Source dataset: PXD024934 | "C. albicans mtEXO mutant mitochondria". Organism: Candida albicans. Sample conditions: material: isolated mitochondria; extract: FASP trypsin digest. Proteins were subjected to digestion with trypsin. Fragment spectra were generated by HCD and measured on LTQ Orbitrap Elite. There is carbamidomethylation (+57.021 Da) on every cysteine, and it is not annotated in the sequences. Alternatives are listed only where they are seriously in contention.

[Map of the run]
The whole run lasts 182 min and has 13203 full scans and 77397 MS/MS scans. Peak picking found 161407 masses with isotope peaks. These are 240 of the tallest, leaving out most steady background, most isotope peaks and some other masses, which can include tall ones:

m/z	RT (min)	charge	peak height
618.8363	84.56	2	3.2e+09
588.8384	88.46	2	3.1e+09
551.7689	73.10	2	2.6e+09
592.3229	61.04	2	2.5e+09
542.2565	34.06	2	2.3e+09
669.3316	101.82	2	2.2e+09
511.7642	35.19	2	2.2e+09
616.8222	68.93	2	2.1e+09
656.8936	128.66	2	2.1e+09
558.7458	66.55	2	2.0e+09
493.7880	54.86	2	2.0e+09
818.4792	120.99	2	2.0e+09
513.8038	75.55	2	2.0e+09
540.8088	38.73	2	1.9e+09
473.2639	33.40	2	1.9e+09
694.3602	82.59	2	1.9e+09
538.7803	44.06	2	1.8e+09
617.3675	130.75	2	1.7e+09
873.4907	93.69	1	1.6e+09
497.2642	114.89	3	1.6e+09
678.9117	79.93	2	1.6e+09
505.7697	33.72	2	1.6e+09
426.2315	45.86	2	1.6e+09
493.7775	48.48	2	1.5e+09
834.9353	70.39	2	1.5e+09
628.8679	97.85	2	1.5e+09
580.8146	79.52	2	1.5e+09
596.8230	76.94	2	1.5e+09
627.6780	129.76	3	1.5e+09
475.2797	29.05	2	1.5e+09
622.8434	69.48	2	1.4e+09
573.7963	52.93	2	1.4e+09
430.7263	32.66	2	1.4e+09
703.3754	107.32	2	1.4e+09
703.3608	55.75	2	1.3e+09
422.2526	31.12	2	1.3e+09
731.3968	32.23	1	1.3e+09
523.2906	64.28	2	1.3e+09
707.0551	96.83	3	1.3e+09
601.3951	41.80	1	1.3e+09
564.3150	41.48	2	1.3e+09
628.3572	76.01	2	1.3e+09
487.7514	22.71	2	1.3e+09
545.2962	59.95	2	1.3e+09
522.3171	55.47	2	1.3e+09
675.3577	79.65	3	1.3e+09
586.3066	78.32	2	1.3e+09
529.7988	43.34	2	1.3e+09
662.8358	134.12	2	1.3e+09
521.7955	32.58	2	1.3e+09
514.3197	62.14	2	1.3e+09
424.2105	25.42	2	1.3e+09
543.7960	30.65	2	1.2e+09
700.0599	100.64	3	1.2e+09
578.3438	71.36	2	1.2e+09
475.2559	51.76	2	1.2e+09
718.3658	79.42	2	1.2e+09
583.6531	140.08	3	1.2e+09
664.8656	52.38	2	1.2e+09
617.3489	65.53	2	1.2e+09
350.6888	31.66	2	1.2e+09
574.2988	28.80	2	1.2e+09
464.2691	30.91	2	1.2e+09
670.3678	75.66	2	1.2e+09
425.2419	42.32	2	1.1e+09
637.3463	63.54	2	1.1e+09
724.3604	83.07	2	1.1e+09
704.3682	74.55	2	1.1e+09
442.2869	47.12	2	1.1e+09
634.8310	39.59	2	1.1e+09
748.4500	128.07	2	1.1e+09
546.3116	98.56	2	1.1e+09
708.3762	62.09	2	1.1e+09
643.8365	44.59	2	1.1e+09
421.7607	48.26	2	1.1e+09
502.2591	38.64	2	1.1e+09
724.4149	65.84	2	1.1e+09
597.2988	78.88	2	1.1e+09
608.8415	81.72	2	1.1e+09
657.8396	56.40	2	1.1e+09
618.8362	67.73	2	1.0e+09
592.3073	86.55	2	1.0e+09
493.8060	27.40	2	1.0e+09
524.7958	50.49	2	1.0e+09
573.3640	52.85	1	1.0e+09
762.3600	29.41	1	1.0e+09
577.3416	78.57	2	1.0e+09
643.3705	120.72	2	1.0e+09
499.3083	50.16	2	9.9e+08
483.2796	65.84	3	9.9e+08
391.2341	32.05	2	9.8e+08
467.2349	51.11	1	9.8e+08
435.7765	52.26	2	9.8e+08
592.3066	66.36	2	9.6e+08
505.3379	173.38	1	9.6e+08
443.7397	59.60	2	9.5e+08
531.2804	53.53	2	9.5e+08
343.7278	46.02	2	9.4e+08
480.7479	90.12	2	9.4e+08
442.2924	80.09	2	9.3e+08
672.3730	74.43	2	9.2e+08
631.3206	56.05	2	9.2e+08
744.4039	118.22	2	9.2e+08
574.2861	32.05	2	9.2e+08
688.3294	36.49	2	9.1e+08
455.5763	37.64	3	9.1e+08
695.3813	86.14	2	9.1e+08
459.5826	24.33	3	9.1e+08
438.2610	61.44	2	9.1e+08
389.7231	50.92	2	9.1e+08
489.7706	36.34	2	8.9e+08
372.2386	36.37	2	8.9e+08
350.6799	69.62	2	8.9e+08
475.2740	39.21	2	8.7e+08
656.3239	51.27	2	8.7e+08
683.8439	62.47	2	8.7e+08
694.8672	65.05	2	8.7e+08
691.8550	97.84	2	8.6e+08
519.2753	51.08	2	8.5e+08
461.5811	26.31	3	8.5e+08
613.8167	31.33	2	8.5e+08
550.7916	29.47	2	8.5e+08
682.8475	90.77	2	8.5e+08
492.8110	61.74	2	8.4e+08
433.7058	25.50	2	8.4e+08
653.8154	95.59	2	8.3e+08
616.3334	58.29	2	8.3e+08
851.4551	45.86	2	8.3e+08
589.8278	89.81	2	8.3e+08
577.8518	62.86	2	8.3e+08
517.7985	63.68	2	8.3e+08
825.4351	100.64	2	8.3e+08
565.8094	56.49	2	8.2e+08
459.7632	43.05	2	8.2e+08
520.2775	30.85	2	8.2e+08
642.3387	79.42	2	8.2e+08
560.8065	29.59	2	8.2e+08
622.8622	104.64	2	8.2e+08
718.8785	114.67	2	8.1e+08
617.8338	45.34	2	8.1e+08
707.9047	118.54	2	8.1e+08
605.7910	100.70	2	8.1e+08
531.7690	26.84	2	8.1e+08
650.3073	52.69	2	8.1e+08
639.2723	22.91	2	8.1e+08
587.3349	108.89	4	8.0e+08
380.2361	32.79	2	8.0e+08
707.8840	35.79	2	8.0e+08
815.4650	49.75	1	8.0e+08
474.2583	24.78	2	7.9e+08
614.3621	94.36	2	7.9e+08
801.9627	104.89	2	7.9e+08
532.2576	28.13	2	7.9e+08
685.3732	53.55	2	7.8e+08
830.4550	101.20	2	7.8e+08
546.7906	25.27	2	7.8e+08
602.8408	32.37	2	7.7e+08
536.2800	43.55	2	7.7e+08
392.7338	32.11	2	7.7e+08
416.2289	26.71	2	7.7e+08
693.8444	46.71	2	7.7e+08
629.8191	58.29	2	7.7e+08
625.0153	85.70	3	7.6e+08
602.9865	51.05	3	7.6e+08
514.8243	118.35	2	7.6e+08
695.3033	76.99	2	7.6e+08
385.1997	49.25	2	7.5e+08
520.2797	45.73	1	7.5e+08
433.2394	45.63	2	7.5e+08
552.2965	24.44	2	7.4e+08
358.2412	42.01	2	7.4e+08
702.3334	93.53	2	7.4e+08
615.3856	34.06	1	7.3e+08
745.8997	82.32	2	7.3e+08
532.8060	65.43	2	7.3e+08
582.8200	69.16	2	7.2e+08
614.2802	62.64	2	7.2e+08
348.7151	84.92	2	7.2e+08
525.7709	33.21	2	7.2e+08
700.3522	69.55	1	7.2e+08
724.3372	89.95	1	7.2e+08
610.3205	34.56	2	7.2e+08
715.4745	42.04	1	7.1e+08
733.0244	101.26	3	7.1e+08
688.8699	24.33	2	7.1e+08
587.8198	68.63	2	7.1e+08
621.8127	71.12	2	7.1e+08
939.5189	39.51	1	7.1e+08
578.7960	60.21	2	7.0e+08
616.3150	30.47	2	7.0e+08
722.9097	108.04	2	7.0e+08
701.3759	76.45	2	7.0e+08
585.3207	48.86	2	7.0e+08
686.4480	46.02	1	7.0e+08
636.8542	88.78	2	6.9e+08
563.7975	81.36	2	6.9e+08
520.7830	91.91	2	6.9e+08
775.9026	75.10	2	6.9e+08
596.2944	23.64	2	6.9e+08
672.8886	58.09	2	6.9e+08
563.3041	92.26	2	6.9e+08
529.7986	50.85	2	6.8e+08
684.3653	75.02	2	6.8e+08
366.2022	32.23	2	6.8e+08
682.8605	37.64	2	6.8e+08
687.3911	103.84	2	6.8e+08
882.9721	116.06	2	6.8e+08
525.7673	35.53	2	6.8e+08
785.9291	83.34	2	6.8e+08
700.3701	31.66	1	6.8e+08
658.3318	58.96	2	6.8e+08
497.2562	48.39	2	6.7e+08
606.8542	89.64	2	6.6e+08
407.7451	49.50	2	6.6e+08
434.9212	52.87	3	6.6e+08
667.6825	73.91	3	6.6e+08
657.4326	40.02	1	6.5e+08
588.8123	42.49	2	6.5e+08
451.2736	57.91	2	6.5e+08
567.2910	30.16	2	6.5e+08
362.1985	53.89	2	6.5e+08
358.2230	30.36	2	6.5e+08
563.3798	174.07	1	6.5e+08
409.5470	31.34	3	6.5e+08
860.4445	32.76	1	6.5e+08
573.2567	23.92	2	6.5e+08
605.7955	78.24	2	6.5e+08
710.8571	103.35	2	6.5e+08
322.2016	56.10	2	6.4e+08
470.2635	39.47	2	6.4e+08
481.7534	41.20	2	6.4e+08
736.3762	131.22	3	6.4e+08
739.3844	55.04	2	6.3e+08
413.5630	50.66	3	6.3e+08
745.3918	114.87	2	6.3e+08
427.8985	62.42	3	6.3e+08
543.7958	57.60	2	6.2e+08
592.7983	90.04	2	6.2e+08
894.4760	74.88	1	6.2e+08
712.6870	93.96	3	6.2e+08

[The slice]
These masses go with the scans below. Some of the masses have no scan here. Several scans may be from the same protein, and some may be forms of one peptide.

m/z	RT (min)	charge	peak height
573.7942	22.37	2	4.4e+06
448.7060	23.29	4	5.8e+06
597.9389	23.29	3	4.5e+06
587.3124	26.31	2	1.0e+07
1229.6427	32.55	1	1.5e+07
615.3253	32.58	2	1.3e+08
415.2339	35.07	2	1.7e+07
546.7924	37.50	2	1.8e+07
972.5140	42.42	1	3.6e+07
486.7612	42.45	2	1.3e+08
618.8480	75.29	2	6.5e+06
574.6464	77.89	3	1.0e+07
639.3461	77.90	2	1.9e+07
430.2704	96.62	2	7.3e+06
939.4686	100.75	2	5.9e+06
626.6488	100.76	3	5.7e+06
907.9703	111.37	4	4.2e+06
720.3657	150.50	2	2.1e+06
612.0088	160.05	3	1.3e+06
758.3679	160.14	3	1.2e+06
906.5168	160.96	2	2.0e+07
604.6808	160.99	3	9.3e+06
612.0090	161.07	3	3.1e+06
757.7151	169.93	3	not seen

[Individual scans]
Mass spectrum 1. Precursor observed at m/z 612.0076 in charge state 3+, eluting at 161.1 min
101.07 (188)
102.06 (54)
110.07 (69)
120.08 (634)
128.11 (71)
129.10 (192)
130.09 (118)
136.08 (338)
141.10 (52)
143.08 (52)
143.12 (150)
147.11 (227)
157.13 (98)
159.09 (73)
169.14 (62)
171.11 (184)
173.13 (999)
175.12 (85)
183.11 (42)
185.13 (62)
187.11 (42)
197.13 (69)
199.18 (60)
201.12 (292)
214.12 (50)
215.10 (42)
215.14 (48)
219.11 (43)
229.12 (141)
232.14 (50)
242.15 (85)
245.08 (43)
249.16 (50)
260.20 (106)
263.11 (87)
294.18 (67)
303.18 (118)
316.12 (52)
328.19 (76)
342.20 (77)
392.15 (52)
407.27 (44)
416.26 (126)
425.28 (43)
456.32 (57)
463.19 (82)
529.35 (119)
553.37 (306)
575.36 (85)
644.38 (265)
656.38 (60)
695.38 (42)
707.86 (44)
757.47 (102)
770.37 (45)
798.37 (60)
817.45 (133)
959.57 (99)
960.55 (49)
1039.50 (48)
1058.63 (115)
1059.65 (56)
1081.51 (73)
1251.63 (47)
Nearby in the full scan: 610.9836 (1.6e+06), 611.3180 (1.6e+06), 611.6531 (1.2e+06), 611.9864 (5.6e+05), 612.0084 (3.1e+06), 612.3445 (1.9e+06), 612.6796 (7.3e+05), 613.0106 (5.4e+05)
Ions assigned: y1 147.11, y2 260.20, y4 456.32, y5 553.37, y15^2 817.45, b2 201.12, b7 798.37, y1-H2O 129.10, y1-NH3 130.09, b2-H2O 183.11, a2 173.13, a7 770.37, internal AA 143.08, internal VA-CO 143.12, internal AI-CO 157.13, internal PV-CO 169.14, internal VA 171.11, internal AI 185.13, internal PV 197.13, internal VAA 242.15, internal FD 263.11, internal PPV 294.18, internal PPVI 407.27, immonium E 102.06, immonium F 120.08
Top hit: TVFDEAIVAALEPPVIK, carrying a sodium ion in place of a proton (+21.982 Da) at an undetermined site, 0.90

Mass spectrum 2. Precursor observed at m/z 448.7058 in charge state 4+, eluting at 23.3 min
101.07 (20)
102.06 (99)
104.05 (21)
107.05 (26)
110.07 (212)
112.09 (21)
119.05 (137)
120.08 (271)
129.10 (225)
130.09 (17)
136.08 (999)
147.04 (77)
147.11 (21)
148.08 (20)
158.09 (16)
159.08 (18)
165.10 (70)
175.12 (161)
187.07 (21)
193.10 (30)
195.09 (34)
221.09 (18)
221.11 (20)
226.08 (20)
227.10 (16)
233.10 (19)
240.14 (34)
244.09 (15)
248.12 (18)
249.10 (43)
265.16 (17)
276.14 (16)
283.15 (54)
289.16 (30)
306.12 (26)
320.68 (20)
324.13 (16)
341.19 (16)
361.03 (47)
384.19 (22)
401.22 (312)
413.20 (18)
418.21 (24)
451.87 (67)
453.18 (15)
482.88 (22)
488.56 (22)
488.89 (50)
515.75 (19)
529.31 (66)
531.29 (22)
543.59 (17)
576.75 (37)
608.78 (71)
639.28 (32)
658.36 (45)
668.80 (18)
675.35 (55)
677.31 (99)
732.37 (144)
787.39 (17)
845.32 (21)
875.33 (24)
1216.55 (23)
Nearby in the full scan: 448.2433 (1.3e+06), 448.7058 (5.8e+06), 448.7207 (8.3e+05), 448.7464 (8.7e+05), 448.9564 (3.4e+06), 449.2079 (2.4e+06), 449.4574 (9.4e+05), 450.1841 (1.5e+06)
Ions assigned: y1 175.12, y3 401.22, y4 529.31, y4^2 265.16, y5 658.36, y6 787.39, y8^2 515.75, y10 1216.55, y10^2 608.78, y11^2 677.31, y11^3 451.87, y13^3 543.59, y1-NH3 158.09, y3-NH3 384.19, y5-H2O^2 320.68, y11-NH3^2 668.80, a2 283.15, internal GE-CO 159.08, internal GE 187.07, internal HG 195.09, internal EN-H2O 226.08, internal PE 227.10, internal EN 244.09, internal FQ 276.14, internal HGE-H2O 306.12, internal HGE 324.13, internal FQH 413.20, internal HGEE 453.18, immonium Q 101.07, immonium E 102.06, immonium H 110.07, immonium R-NH3 112.09, immonium F 120.08, immonium Y 136.08
Top hit: YFQHGEENEEKPER, 0.99
Likely co-fragmented peptide: YGGSIENR [z=2] - b2 221.09, y2 289.16, y3 418.21, y4 531.29, y6 675.35, y7 732.37

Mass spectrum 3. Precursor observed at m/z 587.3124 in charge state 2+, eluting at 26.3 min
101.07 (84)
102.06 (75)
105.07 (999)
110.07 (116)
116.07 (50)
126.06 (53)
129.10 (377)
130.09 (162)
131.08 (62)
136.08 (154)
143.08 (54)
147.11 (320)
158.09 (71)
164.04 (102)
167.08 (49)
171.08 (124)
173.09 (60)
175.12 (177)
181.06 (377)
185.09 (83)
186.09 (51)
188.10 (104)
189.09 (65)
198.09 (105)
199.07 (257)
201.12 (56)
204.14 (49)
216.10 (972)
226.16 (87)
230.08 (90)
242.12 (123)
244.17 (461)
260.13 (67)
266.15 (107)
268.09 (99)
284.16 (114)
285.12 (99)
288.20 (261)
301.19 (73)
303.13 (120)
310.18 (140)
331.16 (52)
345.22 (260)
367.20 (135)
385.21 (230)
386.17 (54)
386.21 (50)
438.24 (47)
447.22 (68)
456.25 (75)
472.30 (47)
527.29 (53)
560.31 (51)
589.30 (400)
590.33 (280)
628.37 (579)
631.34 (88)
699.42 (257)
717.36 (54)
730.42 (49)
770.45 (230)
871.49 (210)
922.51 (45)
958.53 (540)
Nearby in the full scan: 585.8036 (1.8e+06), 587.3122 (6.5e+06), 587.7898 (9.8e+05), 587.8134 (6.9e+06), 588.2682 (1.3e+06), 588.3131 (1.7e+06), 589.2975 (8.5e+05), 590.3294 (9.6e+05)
Ions assigned: y1 147.11, y2 244.17, y3 345.22, y6 628.37, y8 770.45, y9 871.49, y10 958.53, b2 216.10, b3 303.13, y1-H2O 129.10, y1-NH3 130.09, y2-H2O 226.16, b2-H2O 198.09, b2-NH3 199.07, b3-H2O 285.12, b4-H2O 386.17, a2 188.10, internal AA 143.08, internal PS-H2O 167.08, internal ST-H2O 171.08, internal TA 173.09, internal PS 185.09, internal ST 189.09, internal VT 201.12, internal STA-H2O 242.12, internal STA 260.13, internal PSV-H2O 266.15, internal PSV 284.16, internal STAA 331.16, internal PSVT 385.21, immonium Q 101.07
Top hit: SQSTAAPSVTPK, 0.99

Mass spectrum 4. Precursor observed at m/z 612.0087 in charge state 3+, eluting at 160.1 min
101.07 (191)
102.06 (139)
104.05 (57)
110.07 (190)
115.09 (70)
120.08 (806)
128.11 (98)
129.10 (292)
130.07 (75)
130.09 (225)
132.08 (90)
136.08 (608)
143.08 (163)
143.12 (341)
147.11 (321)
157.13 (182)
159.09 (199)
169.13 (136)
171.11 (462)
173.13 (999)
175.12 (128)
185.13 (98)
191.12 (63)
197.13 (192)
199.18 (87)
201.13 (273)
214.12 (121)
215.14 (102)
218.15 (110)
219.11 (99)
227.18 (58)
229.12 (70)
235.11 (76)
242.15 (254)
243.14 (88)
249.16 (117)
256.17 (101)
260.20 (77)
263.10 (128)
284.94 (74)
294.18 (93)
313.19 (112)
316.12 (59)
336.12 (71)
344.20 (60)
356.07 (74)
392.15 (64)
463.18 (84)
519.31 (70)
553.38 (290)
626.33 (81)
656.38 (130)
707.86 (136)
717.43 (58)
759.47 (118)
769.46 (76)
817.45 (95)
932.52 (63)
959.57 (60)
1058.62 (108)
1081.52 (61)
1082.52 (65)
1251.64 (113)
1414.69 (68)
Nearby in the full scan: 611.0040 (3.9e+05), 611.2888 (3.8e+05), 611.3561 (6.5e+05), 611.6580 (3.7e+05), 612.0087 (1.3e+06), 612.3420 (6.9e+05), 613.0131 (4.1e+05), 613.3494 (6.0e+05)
Ions assigned: y1 147.11, y2 260.20, y5 553.38, y9 959.57, y10 1058.62, y15^2 817.45, b2 201.13, y1-H2O 129.10, y1-NH3 130.09, a2 173.13, internal VAA 242.15, internal AAL 256.17, internal PPV 294.18, internal DEA 316.12, internal FDE 392.15, internal FDEA 463.18, immonium E 102.06, immonium F 120.08
Top hit: TVFDEAIVAALEPPVIK and a sodium ion in place of a proton (+21.982 Da), position not fixed by the fragments, 0.40

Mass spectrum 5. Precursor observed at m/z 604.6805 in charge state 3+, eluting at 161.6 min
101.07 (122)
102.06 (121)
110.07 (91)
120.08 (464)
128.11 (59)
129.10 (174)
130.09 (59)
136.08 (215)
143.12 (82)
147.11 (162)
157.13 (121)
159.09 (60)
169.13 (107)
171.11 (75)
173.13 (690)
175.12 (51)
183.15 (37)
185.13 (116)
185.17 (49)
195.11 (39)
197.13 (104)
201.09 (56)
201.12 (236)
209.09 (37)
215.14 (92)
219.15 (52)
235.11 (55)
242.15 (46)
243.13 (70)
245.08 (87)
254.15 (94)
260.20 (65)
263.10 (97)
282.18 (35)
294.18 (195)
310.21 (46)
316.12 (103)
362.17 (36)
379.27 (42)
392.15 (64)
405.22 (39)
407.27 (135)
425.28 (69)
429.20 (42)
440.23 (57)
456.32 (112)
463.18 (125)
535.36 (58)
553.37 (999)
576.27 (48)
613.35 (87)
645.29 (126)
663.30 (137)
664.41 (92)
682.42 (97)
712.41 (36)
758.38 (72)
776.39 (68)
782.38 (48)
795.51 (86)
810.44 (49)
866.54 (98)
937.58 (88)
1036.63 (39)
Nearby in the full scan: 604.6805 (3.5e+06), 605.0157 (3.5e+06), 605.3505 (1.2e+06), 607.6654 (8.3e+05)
Against scan 1, this peptide measures about 21.98 Da lighter. Recurring here: that scan's b2, y1, y2, y4 and y5. Moved by the same mass: scan 1's b7 to 776.39.
Ions assigned: y1 147.11, y2 260.20, y4 456.32, y5 553.37, y6 682.42, y7 795.51, y8 866.54, y9 937.58, b2 201.12, b6 663.30, b7 776.39, y1-H2O 129.10, y1-NH3 130.09, y6-H2O 664.41, b6-H2O 645.29, b7-H2O 758.38, a2 173.13, internal VA-CO 143.12, internal AI-CO 157.13, internal PV-CO 169.13, internal VA 171.11, internal AI 185.13, internal PP 195.11, internal PV 197.13, internal EA 201.09, internal LE-CO 215.14, internal FD-CO 235.11, internal VAA 242.15, internal LE 243.13, internal DE 245.08, internal FD 263.10, internal PPV 294.18, internal PVI 310.21, internal DEA 316.12, internal VFD 362.17, internal FDE 392.15, internal PPVI 407.27, internal DEAI 429.20, immonium E 102.06, immonium F 120.08
Top hit: TVFDEAIVAALEPPVIK, 0.99

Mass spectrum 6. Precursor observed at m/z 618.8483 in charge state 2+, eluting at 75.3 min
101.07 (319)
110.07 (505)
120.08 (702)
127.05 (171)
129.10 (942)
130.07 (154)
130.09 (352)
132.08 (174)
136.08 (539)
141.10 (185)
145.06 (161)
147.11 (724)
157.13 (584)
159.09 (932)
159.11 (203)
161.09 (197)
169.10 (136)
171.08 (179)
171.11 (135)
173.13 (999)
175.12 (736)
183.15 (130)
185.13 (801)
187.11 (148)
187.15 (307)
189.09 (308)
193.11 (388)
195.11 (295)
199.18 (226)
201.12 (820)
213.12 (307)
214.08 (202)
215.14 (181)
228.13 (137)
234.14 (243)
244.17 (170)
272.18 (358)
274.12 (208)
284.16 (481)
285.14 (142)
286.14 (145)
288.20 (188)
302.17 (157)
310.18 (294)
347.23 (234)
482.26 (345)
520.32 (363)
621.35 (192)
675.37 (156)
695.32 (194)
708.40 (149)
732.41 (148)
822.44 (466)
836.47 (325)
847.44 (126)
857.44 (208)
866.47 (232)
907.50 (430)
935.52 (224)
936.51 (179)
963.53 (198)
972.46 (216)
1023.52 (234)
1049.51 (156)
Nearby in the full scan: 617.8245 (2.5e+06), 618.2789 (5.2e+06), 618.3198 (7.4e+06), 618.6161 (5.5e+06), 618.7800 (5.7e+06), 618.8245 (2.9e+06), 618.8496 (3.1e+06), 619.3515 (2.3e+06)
Ions assigned: y1 147.11, y2 310.18, y4 520.32, y6 708.40, y7 822.44, y8 935.52, b2 189.09, b3 302.17, y1-H2O 129.10, y1-NH3 130.09, b2-H2O 171.08, b3-H2O 284.16, a2 161.09, internal TSP 286.14, immonium Y 136.08
Top hit: TSLLNTSPIYK, 0.99

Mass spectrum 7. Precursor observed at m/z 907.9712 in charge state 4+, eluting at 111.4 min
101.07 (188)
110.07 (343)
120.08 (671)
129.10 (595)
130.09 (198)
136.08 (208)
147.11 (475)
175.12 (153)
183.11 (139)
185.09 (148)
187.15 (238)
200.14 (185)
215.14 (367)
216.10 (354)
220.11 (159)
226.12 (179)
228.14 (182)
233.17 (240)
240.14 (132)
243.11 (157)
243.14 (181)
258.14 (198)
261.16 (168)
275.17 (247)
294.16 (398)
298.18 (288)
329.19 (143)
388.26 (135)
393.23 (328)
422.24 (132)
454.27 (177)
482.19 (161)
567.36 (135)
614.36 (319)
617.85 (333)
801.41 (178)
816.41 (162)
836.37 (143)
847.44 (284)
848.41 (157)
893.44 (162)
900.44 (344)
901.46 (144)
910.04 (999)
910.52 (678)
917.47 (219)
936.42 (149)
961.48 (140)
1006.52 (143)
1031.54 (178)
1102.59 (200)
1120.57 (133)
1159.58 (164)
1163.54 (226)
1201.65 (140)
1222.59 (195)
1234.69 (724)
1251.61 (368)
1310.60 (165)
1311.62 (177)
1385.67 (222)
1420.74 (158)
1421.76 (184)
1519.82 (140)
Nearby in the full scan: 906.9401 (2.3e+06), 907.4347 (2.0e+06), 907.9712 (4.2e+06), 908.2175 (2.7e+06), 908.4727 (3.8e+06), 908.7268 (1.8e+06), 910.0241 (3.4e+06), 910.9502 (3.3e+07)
Ions assigned: y1 147.11, y2 275.17, y3 388.26, y5 614.36, y7 816.41, y8 917.47, y10 1159.58, b2 216.10, b3 329.19, y1-H2O 129.10, y1-NH3 130.09, y2-NH3 258.14, y8-NH3 900.44, b15-NH3^2 801.41, immonium Q 101.07, immonium F 120.08
Top hit: SQLANETKPFNSSITPTPQSNIIEITSDPEIQK via the M+1 peak, 0.80

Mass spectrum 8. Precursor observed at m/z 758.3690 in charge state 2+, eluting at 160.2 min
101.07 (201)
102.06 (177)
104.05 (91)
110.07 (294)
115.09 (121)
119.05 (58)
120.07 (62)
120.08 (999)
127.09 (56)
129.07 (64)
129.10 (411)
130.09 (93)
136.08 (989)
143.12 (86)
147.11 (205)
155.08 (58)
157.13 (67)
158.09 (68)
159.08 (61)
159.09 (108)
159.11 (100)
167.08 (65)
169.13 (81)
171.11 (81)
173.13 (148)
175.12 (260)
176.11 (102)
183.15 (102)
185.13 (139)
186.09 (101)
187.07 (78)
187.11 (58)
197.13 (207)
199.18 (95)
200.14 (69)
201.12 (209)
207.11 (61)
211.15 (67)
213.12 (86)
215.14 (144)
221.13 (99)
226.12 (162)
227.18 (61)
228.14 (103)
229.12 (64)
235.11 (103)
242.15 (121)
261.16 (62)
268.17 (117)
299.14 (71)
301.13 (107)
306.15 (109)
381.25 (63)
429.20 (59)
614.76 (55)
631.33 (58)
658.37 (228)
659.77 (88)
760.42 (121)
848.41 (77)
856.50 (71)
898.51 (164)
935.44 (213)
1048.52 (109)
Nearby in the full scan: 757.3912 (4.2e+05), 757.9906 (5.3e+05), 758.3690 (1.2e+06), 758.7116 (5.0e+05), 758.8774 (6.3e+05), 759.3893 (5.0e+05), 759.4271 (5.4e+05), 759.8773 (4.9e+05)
Ions assigned: no assignments
Top hit: no peptide assigned

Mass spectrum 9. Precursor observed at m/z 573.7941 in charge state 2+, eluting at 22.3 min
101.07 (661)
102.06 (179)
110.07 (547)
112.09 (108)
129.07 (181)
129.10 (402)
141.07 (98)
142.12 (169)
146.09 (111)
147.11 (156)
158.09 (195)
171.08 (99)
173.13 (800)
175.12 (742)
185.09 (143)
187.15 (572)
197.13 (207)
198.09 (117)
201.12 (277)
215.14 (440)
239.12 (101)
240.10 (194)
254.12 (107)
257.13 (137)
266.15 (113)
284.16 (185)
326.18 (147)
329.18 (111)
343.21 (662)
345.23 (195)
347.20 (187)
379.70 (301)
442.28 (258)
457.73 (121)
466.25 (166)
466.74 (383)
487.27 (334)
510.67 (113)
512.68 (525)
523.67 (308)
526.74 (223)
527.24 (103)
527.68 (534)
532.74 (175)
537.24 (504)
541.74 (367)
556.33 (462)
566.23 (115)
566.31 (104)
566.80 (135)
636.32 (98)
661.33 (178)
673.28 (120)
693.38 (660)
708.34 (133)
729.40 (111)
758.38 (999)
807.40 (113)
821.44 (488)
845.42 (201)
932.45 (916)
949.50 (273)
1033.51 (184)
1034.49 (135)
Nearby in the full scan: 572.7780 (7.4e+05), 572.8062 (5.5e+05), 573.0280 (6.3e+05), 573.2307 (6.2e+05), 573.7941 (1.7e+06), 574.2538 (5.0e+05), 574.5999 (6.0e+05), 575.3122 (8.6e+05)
Ions assigned: y1 175.12, y5 487.27, y7 661.33, y8 758.38, y8^2 379.70, y9 845.42, y10 932.45, y11 1033.51, b2 215.14, y1-NH3 158.09, b2-H2O 197.13, b3-H2O 284.16, a2 187.15, immonium R-NH3 112.09
Top hit: ITSSPSSPASGR, 0.99

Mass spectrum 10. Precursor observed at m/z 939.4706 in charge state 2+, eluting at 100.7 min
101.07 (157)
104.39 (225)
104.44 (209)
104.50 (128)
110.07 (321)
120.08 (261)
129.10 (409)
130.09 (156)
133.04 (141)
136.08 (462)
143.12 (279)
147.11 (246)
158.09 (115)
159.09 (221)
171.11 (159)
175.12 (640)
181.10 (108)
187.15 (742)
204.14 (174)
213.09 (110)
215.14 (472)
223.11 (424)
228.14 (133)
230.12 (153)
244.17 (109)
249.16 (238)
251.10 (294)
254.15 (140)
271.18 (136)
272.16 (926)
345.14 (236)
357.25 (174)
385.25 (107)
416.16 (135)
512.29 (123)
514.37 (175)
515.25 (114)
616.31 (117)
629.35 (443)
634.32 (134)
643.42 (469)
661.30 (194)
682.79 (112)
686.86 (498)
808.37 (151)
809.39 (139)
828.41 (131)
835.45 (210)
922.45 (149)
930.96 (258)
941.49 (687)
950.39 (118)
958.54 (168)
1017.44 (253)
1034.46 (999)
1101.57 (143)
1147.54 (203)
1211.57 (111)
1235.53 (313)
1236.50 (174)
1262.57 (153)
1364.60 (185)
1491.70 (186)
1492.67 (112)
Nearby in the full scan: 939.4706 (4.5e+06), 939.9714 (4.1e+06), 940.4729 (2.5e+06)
Ions assigned: y1 175.12, y4 514.37, y5 643.42, y10^2 629.35, y11^2 686.86, b10 1235.53, b11^2 682.79, y1-NH3 158.09, y2-NH3 271.18, a2 249.16, precursor-NH3^2 930.96, immonium Y 136.08
Top hit: YLNDDRDEVDELILR, 0.90

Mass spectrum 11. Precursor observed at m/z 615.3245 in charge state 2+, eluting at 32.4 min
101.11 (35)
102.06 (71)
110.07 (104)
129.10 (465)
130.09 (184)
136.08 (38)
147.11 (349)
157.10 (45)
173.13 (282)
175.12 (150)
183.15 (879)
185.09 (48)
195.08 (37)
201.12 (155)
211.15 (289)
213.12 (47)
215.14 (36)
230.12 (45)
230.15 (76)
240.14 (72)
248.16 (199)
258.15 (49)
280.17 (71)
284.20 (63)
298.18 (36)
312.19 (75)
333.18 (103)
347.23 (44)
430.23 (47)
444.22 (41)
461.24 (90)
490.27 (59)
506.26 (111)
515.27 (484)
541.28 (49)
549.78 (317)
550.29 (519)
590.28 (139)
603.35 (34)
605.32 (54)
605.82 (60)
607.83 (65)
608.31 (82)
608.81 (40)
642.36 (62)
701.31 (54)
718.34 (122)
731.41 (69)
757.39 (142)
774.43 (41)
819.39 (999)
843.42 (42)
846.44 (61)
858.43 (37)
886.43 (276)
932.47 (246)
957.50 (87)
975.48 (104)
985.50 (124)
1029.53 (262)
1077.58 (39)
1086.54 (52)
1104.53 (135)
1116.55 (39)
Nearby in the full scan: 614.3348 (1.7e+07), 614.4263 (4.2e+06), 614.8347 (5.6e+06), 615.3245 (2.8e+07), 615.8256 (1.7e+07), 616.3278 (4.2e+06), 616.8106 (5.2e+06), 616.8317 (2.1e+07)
Ions assigned: y1 147.11, y3 333.18, y4 461.24, y5 590.28, y6 718.34, y7 819.39, y8 932.47, y9 1029.53, y9^2 515.27, y10 1116.55, b2 201.12, b3 298.18, y1-H2O 129.10, y1-NH3 130.09, y2-H2O 258.15, y6-NH3 701.31, y9-H2O^2 506.26, b3-H2O 280.17, a2 173.13, internal SP-CO 157.10, internal PI-CO 183.15, internal SP 185.09, internal PI 211.15, internal IT 215.14, internal TQ 230.12, internal PIT 312.19, immonium K 101.11, immonium E 102.06
Top hit: LSPITQEQGEK, 0.99

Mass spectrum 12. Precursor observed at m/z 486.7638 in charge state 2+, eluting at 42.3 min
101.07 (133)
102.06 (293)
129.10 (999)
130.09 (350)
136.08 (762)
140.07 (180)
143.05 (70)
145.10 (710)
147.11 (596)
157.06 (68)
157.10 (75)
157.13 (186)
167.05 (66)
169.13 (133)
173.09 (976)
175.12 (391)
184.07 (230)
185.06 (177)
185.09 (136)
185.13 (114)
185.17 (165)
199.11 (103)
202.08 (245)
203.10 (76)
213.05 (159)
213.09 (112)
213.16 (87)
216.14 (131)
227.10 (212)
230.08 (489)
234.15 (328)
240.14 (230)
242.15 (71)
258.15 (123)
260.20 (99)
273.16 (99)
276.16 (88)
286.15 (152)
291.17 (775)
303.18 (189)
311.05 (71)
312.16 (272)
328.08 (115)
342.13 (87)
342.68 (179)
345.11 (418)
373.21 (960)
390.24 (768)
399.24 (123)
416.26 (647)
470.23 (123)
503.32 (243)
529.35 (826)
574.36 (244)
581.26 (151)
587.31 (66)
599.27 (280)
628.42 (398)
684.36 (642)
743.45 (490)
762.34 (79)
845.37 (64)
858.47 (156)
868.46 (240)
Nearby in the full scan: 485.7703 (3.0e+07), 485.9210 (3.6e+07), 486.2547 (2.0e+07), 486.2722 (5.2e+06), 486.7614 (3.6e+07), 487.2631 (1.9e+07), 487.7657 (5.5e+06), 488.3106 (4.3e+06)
Ions assigned: y1 175.12, y2 303.18, y3 416.26, y4 529.35, y5 628.42, y6 743.45, y7 858.47, b2 230.08, b3 345.11, y2-NH3 286.15, y3-NH3 399.24, b2-NH3 213.05, b3-NH3 328.08, a2 202.08, immonium Q 101.07
Top hit: NDDVILQR, 0.99
Likely co-fragmented peptide: ETEKEYTAIVGSK [z=3] - y1 147.11, y2 234.15, y3 291.17, y4 390.24, y5 503.32, y6 574.36

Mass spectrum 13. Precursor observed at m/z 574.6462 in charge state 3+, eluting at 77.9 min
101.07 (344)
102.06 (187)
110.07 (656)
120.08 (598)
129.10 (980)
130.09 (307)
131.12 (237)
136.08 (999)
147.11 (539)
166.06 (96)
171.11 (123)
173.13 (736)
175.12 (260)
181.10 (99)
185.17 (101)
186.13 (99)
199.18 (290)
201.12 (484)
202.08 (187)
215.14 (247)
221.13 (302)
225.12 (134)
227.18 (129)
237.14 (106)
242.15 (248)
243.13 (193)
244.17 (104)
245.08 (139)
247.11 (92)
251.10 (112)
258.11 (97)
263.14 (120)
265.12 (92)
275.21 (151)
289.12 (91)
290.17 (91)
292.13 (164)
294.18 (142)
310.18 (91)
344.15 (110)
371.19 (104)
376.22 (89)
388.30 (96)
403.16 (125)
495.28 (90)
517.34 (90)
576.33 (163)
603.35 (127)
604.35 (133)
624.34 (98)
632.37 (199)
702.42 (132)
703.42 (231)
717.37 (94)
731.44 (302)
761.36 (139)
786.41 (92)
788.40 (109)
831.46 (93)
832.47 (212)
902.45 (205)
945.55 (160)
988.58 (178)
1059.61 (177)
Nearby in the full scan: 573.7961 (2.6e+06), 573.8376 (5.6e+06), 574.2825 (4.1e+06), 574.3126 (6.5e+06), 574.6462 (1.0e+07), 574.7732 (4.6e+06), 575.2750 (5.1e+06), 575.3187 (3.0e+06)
Ions assigned: no assignments
Top hit: no peptide assigned

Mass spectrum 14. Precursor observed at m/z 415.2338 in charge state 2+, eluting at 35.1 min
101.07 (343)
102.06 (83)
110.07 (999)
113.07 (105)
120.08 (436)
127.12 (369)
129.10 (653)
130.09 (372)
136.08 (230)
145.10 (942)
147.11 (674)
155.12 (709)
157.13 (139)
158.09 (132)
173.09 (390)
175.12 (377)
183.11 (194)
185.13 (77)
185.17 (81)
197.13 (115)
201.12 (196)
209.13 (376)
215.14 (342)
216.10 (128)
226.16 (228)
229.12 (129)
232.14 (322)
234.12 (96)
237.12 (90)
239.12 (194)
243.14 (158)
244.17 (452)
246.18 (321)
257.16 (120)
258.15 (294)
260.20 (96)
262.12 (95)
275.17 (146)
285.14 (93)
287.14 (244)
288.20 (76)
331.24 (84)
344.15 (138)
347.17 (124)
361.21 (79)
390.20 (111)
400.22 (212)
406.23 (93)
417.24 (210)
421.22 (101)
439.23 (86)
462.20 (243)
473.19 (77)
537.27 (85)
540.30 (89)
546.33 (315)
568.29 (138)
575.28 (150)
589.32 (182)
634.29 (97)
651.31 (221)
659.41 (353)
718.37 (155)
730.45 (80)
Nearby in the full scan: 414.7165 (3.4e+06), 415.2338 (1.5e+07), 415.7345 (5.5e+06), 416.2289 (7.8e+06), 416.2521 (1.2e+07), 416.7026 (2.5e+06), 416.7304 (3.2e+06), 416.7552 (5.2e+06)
Ions assigned: y1 147.11, y2 244.17, b2 239.12, b4 439.23, y1-H2O 129.10, y1-NH3 130.09, y2-H2O 226.16, b4-H2O 421.22, b5-H2O 568.29, precursor-H2O^2 406.23, immonium H 110.07, immonium F 120.08
Top hit: HTLSFPK, 0.99

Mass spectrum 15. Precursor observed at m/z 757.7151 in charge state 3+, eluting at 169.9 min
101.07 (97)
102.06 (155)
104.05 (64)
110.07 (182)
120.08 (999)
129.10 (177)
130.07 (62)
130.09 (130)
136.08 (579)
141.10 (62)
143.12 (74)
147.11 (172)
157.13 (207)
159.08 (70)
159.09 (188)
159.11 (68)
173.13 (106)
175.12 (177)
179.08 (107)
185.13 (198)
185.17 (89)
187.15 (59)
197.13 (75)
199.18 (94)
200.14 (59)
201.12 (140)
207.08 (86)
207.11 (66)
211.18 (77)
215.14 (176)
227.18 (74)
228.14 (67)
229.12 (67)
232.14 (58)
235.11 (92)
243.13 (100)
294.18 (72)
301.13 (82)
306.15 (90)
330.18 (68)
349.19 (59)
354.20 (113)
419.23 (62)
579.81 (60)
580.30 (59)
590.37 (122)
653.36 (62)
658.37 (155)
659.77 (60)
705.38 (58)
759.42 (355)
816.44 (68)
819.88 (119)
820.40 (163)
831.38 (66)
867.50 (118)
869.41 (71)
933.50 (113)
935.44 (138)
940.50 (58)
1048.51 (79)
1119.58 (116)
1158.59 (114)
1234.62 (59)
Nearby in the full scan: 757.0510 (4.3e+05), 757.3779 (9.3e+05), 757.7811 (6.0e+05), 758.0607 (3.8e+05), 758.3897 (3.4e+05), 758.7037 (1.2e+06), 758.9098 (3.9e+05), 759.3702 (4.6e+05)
Ions assigned: y1 175.12, y3 349.19, y5 590.37, y6 705.38, y8 933.50, y9 1119.58, y10 1234.62, y14^2 819.88, y15^2 869.41, b2 185.13, b4 419.23, a2 157.13, immonium E 102.06, immonium M 104.05, immonium F 120.08, immonium W 159.09
Top hit: ALFSIVGSEMDWLDDKLSSR via the M+2 peak, 0.99

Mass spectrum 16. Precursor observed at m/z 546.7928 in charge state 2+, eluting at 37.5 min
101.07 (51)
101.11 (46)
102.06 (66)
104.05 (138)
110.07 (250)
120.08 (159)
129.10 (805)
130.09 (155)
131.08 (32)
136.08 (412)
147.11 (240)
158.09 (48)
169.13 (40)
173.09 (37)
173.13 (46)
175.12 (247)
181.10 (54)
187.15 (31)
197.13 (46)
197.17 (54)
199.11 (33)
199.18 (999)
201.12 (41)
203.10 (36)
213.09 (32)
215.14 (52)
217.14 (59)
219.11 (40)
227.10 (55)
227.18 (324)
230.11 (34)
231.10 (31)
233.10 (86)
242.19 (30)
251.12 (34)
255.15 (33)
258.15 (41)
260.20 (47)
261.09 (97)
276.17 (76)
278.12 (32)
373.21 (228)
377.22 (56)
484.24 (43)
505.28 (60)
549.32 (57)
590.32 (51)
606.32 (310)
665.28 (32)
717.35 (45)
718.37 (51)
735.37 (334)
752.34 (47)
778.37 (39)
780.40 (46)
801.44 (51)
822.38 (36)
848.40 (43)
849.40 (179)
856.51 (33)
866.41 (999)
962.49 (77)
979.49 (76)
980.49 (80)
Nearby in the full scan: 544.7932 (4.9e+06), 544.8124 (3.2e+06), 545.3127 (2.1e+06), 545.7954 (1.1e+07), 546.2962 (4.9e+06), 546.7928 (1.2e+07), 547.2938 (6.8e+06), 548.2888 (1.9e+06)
Ions assigned: y1 175.12, y2 276.17, y3 377.22, y4 505.28, y5 606.32, y6 735.37, y7 866.41, y8 979.49, b2 227.18, y1-NH3 158.09, y6-H2O 717.35, y7-H2O 848.40, a2 199.18, internal TT 203.10, internal ET-H2O 213.09, internal TQ 230.11, internal ET 231.10, internal ME-CO 233.10, internal ME 261.09, immonium Q 101.07, immonium E 102.06, immonium M 104.05
Top hit: LIMETQTTR, 0.99
Likely co-fragmented peptide: KLAFEEPEK [z=2] - y1 147.11, b2 242.19, y3 373.21, y6 778.37, y7 849.40, y8 962.49

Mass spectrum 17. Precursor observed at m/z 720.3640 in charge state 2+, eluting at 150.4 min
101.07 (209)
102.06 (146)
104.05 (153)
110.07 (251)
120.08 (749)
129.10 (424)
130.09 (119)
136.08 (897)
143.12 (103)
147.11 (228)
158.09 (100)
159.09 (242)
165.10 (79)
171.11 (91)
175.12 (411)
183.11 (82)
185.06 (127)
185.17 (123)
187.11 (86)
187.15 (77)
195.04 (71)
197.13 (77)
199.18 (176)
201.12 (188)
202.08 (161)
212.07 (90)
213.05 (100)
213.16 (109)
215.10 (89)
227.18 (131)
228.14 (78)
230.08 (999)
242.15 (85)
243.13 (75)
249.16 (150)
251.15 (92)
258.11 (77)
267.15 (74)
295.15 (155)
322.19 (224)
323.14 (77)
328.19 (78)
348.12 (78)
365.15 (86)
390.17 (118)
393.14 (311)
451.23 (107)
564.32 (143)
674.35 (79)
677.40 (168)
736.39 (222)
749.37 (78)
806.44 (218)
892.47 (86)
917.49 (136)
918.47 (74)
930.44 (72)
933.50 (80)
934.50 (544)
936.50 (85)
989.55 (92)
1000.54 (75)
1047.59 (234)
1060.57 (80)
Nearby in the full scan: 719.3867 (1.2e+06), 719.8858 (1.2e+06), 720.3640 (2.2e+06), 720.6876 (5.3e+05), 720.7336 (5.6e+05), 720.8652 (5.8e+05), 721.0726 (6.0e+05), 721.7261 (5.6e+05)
Ions assigned: y1 175.12, y2 322.19, y3 451.23, y4 564.32, y5 677.40, y6 806.44, y7 934.50, y8 1047.59, b2 230.08, b3 393.14, y1-NH3 158.09, b2-H2O 212.07, b2-NH3 213.05, a2 202.08, a3 365.15, internal II-CO 199.18, internal II 227.18, internal IQ 242.15, internal EI 243.13, internal QE 258.11, immonium Q 101.07, immonium E 102.06, immonium F 120.08, immonium Y 136.08
Top hit: DNYIQEIIEFR, 0.99

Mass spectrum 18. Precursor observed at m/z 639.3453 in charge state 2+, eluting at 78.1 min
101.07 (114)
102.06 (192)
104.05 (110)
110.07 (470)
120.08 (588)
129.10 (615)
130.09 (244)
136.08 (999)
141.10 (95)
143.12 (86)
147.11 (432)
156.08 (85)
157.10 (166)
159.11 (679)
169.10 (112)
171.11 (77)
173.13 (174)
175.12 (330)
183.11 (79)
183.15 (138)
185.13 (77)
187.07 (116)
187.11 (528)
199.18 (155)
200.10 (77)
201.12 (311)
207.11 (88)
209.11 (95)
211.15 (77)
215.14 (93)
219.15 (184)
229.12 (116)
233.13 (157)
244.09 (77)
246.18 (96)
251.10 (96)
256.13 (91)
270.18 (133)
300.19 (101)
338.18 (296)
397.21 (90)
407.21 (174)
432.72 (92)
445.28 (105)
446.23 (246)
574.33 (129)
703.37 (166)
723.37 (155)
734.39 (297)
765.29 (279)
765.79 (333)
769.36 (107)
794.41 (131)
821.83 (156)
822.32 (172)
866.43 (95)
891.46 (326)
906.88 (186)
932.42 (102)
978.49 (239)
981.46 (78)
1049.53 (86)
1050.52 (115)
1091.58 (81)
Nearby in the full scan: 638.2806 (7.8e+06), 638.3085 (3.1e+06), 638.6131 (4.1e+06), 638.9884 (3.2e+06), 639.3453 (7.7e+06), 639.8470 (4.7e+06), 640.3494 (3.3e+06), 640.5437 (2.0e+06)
Ions assigned: y1 147.11, y2 246.18, y6 723.37, y7 794.41, y8 891.46, y8^2 446.23, y9 978.49, y10 1091.58, b2 187.11, b3 300.19, y1-H2O 129.10, y1-NH3 130.09, b2-H2O 169.10, a2 159.11, internal SPA 256.13, immonium E 102.06, immonium F 120.08
Top hit: SVISPASFENVK, 0.99

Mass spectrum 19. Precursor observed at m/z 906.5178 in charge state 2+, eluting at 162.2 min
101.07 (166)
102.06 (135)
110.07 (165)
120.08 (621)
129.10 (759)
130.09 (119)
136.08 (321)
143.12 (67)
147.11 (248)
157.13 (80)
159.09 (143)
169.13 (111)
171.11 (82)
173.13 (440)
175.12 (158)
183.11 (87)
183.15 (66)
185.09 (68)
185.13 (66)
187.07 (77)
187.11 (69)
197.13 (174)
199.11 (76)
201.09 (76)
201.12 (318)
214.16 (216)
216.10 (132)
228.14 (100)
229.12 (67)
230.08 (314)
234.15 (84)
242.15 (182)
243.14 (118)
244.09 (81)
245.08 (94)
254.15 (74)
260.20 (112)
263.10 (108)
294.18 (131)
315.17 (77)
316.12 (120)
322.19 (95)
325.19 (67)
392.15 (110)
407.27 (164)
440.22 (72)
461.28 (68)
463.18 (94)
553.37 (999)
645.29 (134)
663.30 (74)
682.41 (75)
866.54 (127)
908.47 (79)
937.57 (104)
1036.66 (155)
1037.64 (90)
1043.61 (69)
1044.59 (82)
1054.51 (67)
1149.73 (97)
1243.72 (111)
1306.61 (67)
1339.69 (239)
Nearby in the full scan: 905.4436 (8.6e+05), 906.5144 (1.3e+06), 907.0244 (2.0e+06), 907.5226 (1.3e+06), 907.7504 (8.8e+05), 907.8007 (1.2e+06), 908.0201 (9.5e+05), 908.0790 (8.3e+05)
Same neutral mass as scan 5, at another charge. The peaks in common include that scan's b2, b6, y1, y2, y5, y6, y8 and y9.
Ions assigned: y1 147.11, y2 260.20, y5 553.37, y6 682.41, y8 866.54, y9 937.57, y10 1036.66, y11 1149.73, b2 201.12, b6 663.30, y1-H2O 129.10, y1-NH3 130.09, b2-H2O 183.11, b6-H2O 645.29, a2 173.13, internal VAA 242.15, internal PPV 294.18, internal DEA 316.12, internal FDE 392.15, internal PPVI 407.27, internal FDEA 463.18, immonium E 102.06, immonium F 120.08
Top hit: TVFDEAIVAALEPPVIK, 0.99

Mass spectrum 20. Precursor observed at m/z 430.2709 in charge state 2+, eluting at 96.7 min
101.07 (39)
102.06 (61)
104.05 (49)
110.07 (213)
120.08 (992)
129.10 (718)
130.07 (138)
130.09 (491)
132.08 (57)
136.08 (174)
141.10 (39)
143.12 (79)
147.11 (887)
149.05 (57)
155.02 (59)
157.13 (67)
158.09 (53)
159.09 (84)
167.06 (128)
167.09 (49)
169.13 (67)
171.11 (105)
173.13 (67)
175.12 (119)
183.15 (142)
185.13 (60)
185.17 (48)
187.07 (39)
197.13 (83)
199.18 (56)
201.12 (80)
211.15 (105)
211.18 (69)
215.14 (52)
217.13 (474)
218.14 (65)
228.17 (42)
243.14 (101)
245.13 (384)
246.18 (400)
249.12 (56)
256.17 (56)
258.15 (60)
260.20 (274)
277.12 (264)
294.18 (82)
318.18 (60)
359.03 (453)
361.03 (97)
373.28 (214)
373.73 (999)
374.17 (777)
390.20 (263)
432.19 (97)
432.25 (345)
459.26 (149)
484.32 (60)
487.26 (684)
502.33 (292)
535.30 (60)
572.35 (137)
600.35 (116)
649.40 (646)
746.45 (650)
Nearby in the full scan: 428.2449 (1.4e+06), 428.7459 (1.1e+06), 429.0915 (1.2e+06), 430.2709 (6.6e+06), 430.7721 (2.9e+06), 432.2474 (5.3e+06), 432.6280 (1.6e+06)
Ions assigned: y1 147.11, y2 260.20, y3 373.28, y4 502.33, y5 649.40, y6 746.45, y6^2 373.73, b2 211.15, b4 487.26, b5 600.35, y1-H2O 129.10, y1-NH3 130.09, y4-H2O 484.32, a2 183.15, a4 459.26, a5 572.35, internal EL-CO 215.14, internal PF-CO 217.13, internal EL 243.14, internal PF 245.13, internal FE-CO 249.12, internal FE 277.12, internal PFE 374.17, internal FEL 390.20, immonium E 102.06, immonium F 120.08
Top hit: IPFELLK, 0.99

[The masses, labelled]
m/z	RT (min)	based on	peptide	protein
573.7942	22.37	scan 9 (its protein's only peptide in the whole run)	ITSSPSSPASGR	NUM11 (rests on one peptide)
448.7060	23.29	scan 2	YFQHGEENEEKPER	Uncharacterized protein (A0A1D8PU26)
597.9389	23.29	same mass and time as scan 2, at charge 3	YFQHGEENEEKPER	Uncharacterized protein (A0A1D8PU26)
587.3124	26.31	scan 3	SQSTAAPSVTPK	ISA1
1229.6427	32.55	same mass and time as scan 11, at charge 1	LSPITQEQGEK	CDC42
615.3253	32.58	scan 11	LSPITQEQGEK	CDC42
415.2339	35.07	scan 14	HTLSFPK	ISA1
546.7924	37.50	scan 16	LIMETQTTR	Uncharacterized protein (A0A1D8PU26)
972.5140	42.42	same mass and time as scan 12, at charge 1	NDDVILQR	CDC42
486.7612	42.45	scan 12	NDDVILQR	CDC42
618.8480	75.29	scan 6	TSLLNTSPIYK	Uncharacterized protein (A0A1D8PU26)
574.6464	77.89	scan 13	no label	-
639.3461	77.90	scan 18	SVISPASFENVK	CDC42
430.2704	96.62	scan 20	IPFELLK	DSL1
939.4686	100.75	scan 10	YLNDDRDEVDELILR	Uncharacterized protein (A0A1D8PU26)
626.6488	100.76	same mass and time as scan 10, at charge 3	YLNDDRDEVDELILR	Uncharacterized protein (A0A1D8PU26)
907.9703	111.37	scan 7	SQLANETKPFNSSITPTPQSNIIEITSDPEIQK via the M+1 peak (uncertain)	ISA1, if the peptide is right
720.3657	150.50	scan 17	DNYIQEIIEFR	DSL1
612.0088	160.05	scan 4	TVFDEAIVAALEPPVIK, carrying a sodium ion in place of a proton (+21.982 Da) at an undetermined site (only a guess)	CDC42, if the peptide is right
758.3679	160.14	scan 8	no label	-
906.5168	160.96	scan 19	TVFDEAIVAALEPPVIK	CDC42
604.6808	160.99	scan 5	TVFDEAIVAALEPPVIK	CDC42
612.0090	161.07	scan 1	TVFDEAIVAALEPPVIK with a sodium ion in place of a proton (+21.982 Da); the site is not settled	CDC42
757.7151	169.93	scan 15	ALFSIVGSEMDWLDDKLSSR via the M+2 peak	ISA1

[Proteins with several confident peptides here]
- Scans 1, 5, 11, 12, 18 and 19: 4 peptides of Cell division control protein 42 homolog (CDC42, P0CY33). These scans cover residues 83-94, 121-128, 134-144 and 167-183 of its 191 residues. Scan 4 may belong here too.
- Scans 2, 6, 10 and 16: 4 peptides of Uncharacterized protein (CAALFM_CR09810WA, A0A1D8PU26). These scans cover residues 64-74, 115-128, 135-149 and 215-223 of its 237 residues.
- Scans 3, 14 and 15: 3 peptides of Iron-sulfur assembly protein 1 (ISA1, Q5AC29). These scans cover residues 62-68, 143-154 and 230-249 of its 269 residues. Scan 7 may belong here too.
- Scans 17 and 20: 2 peptides of Dsl1p (DSL1, A0A1D8PTD9). These scans cover residues 416-422 and 667-677 of its 680 residues.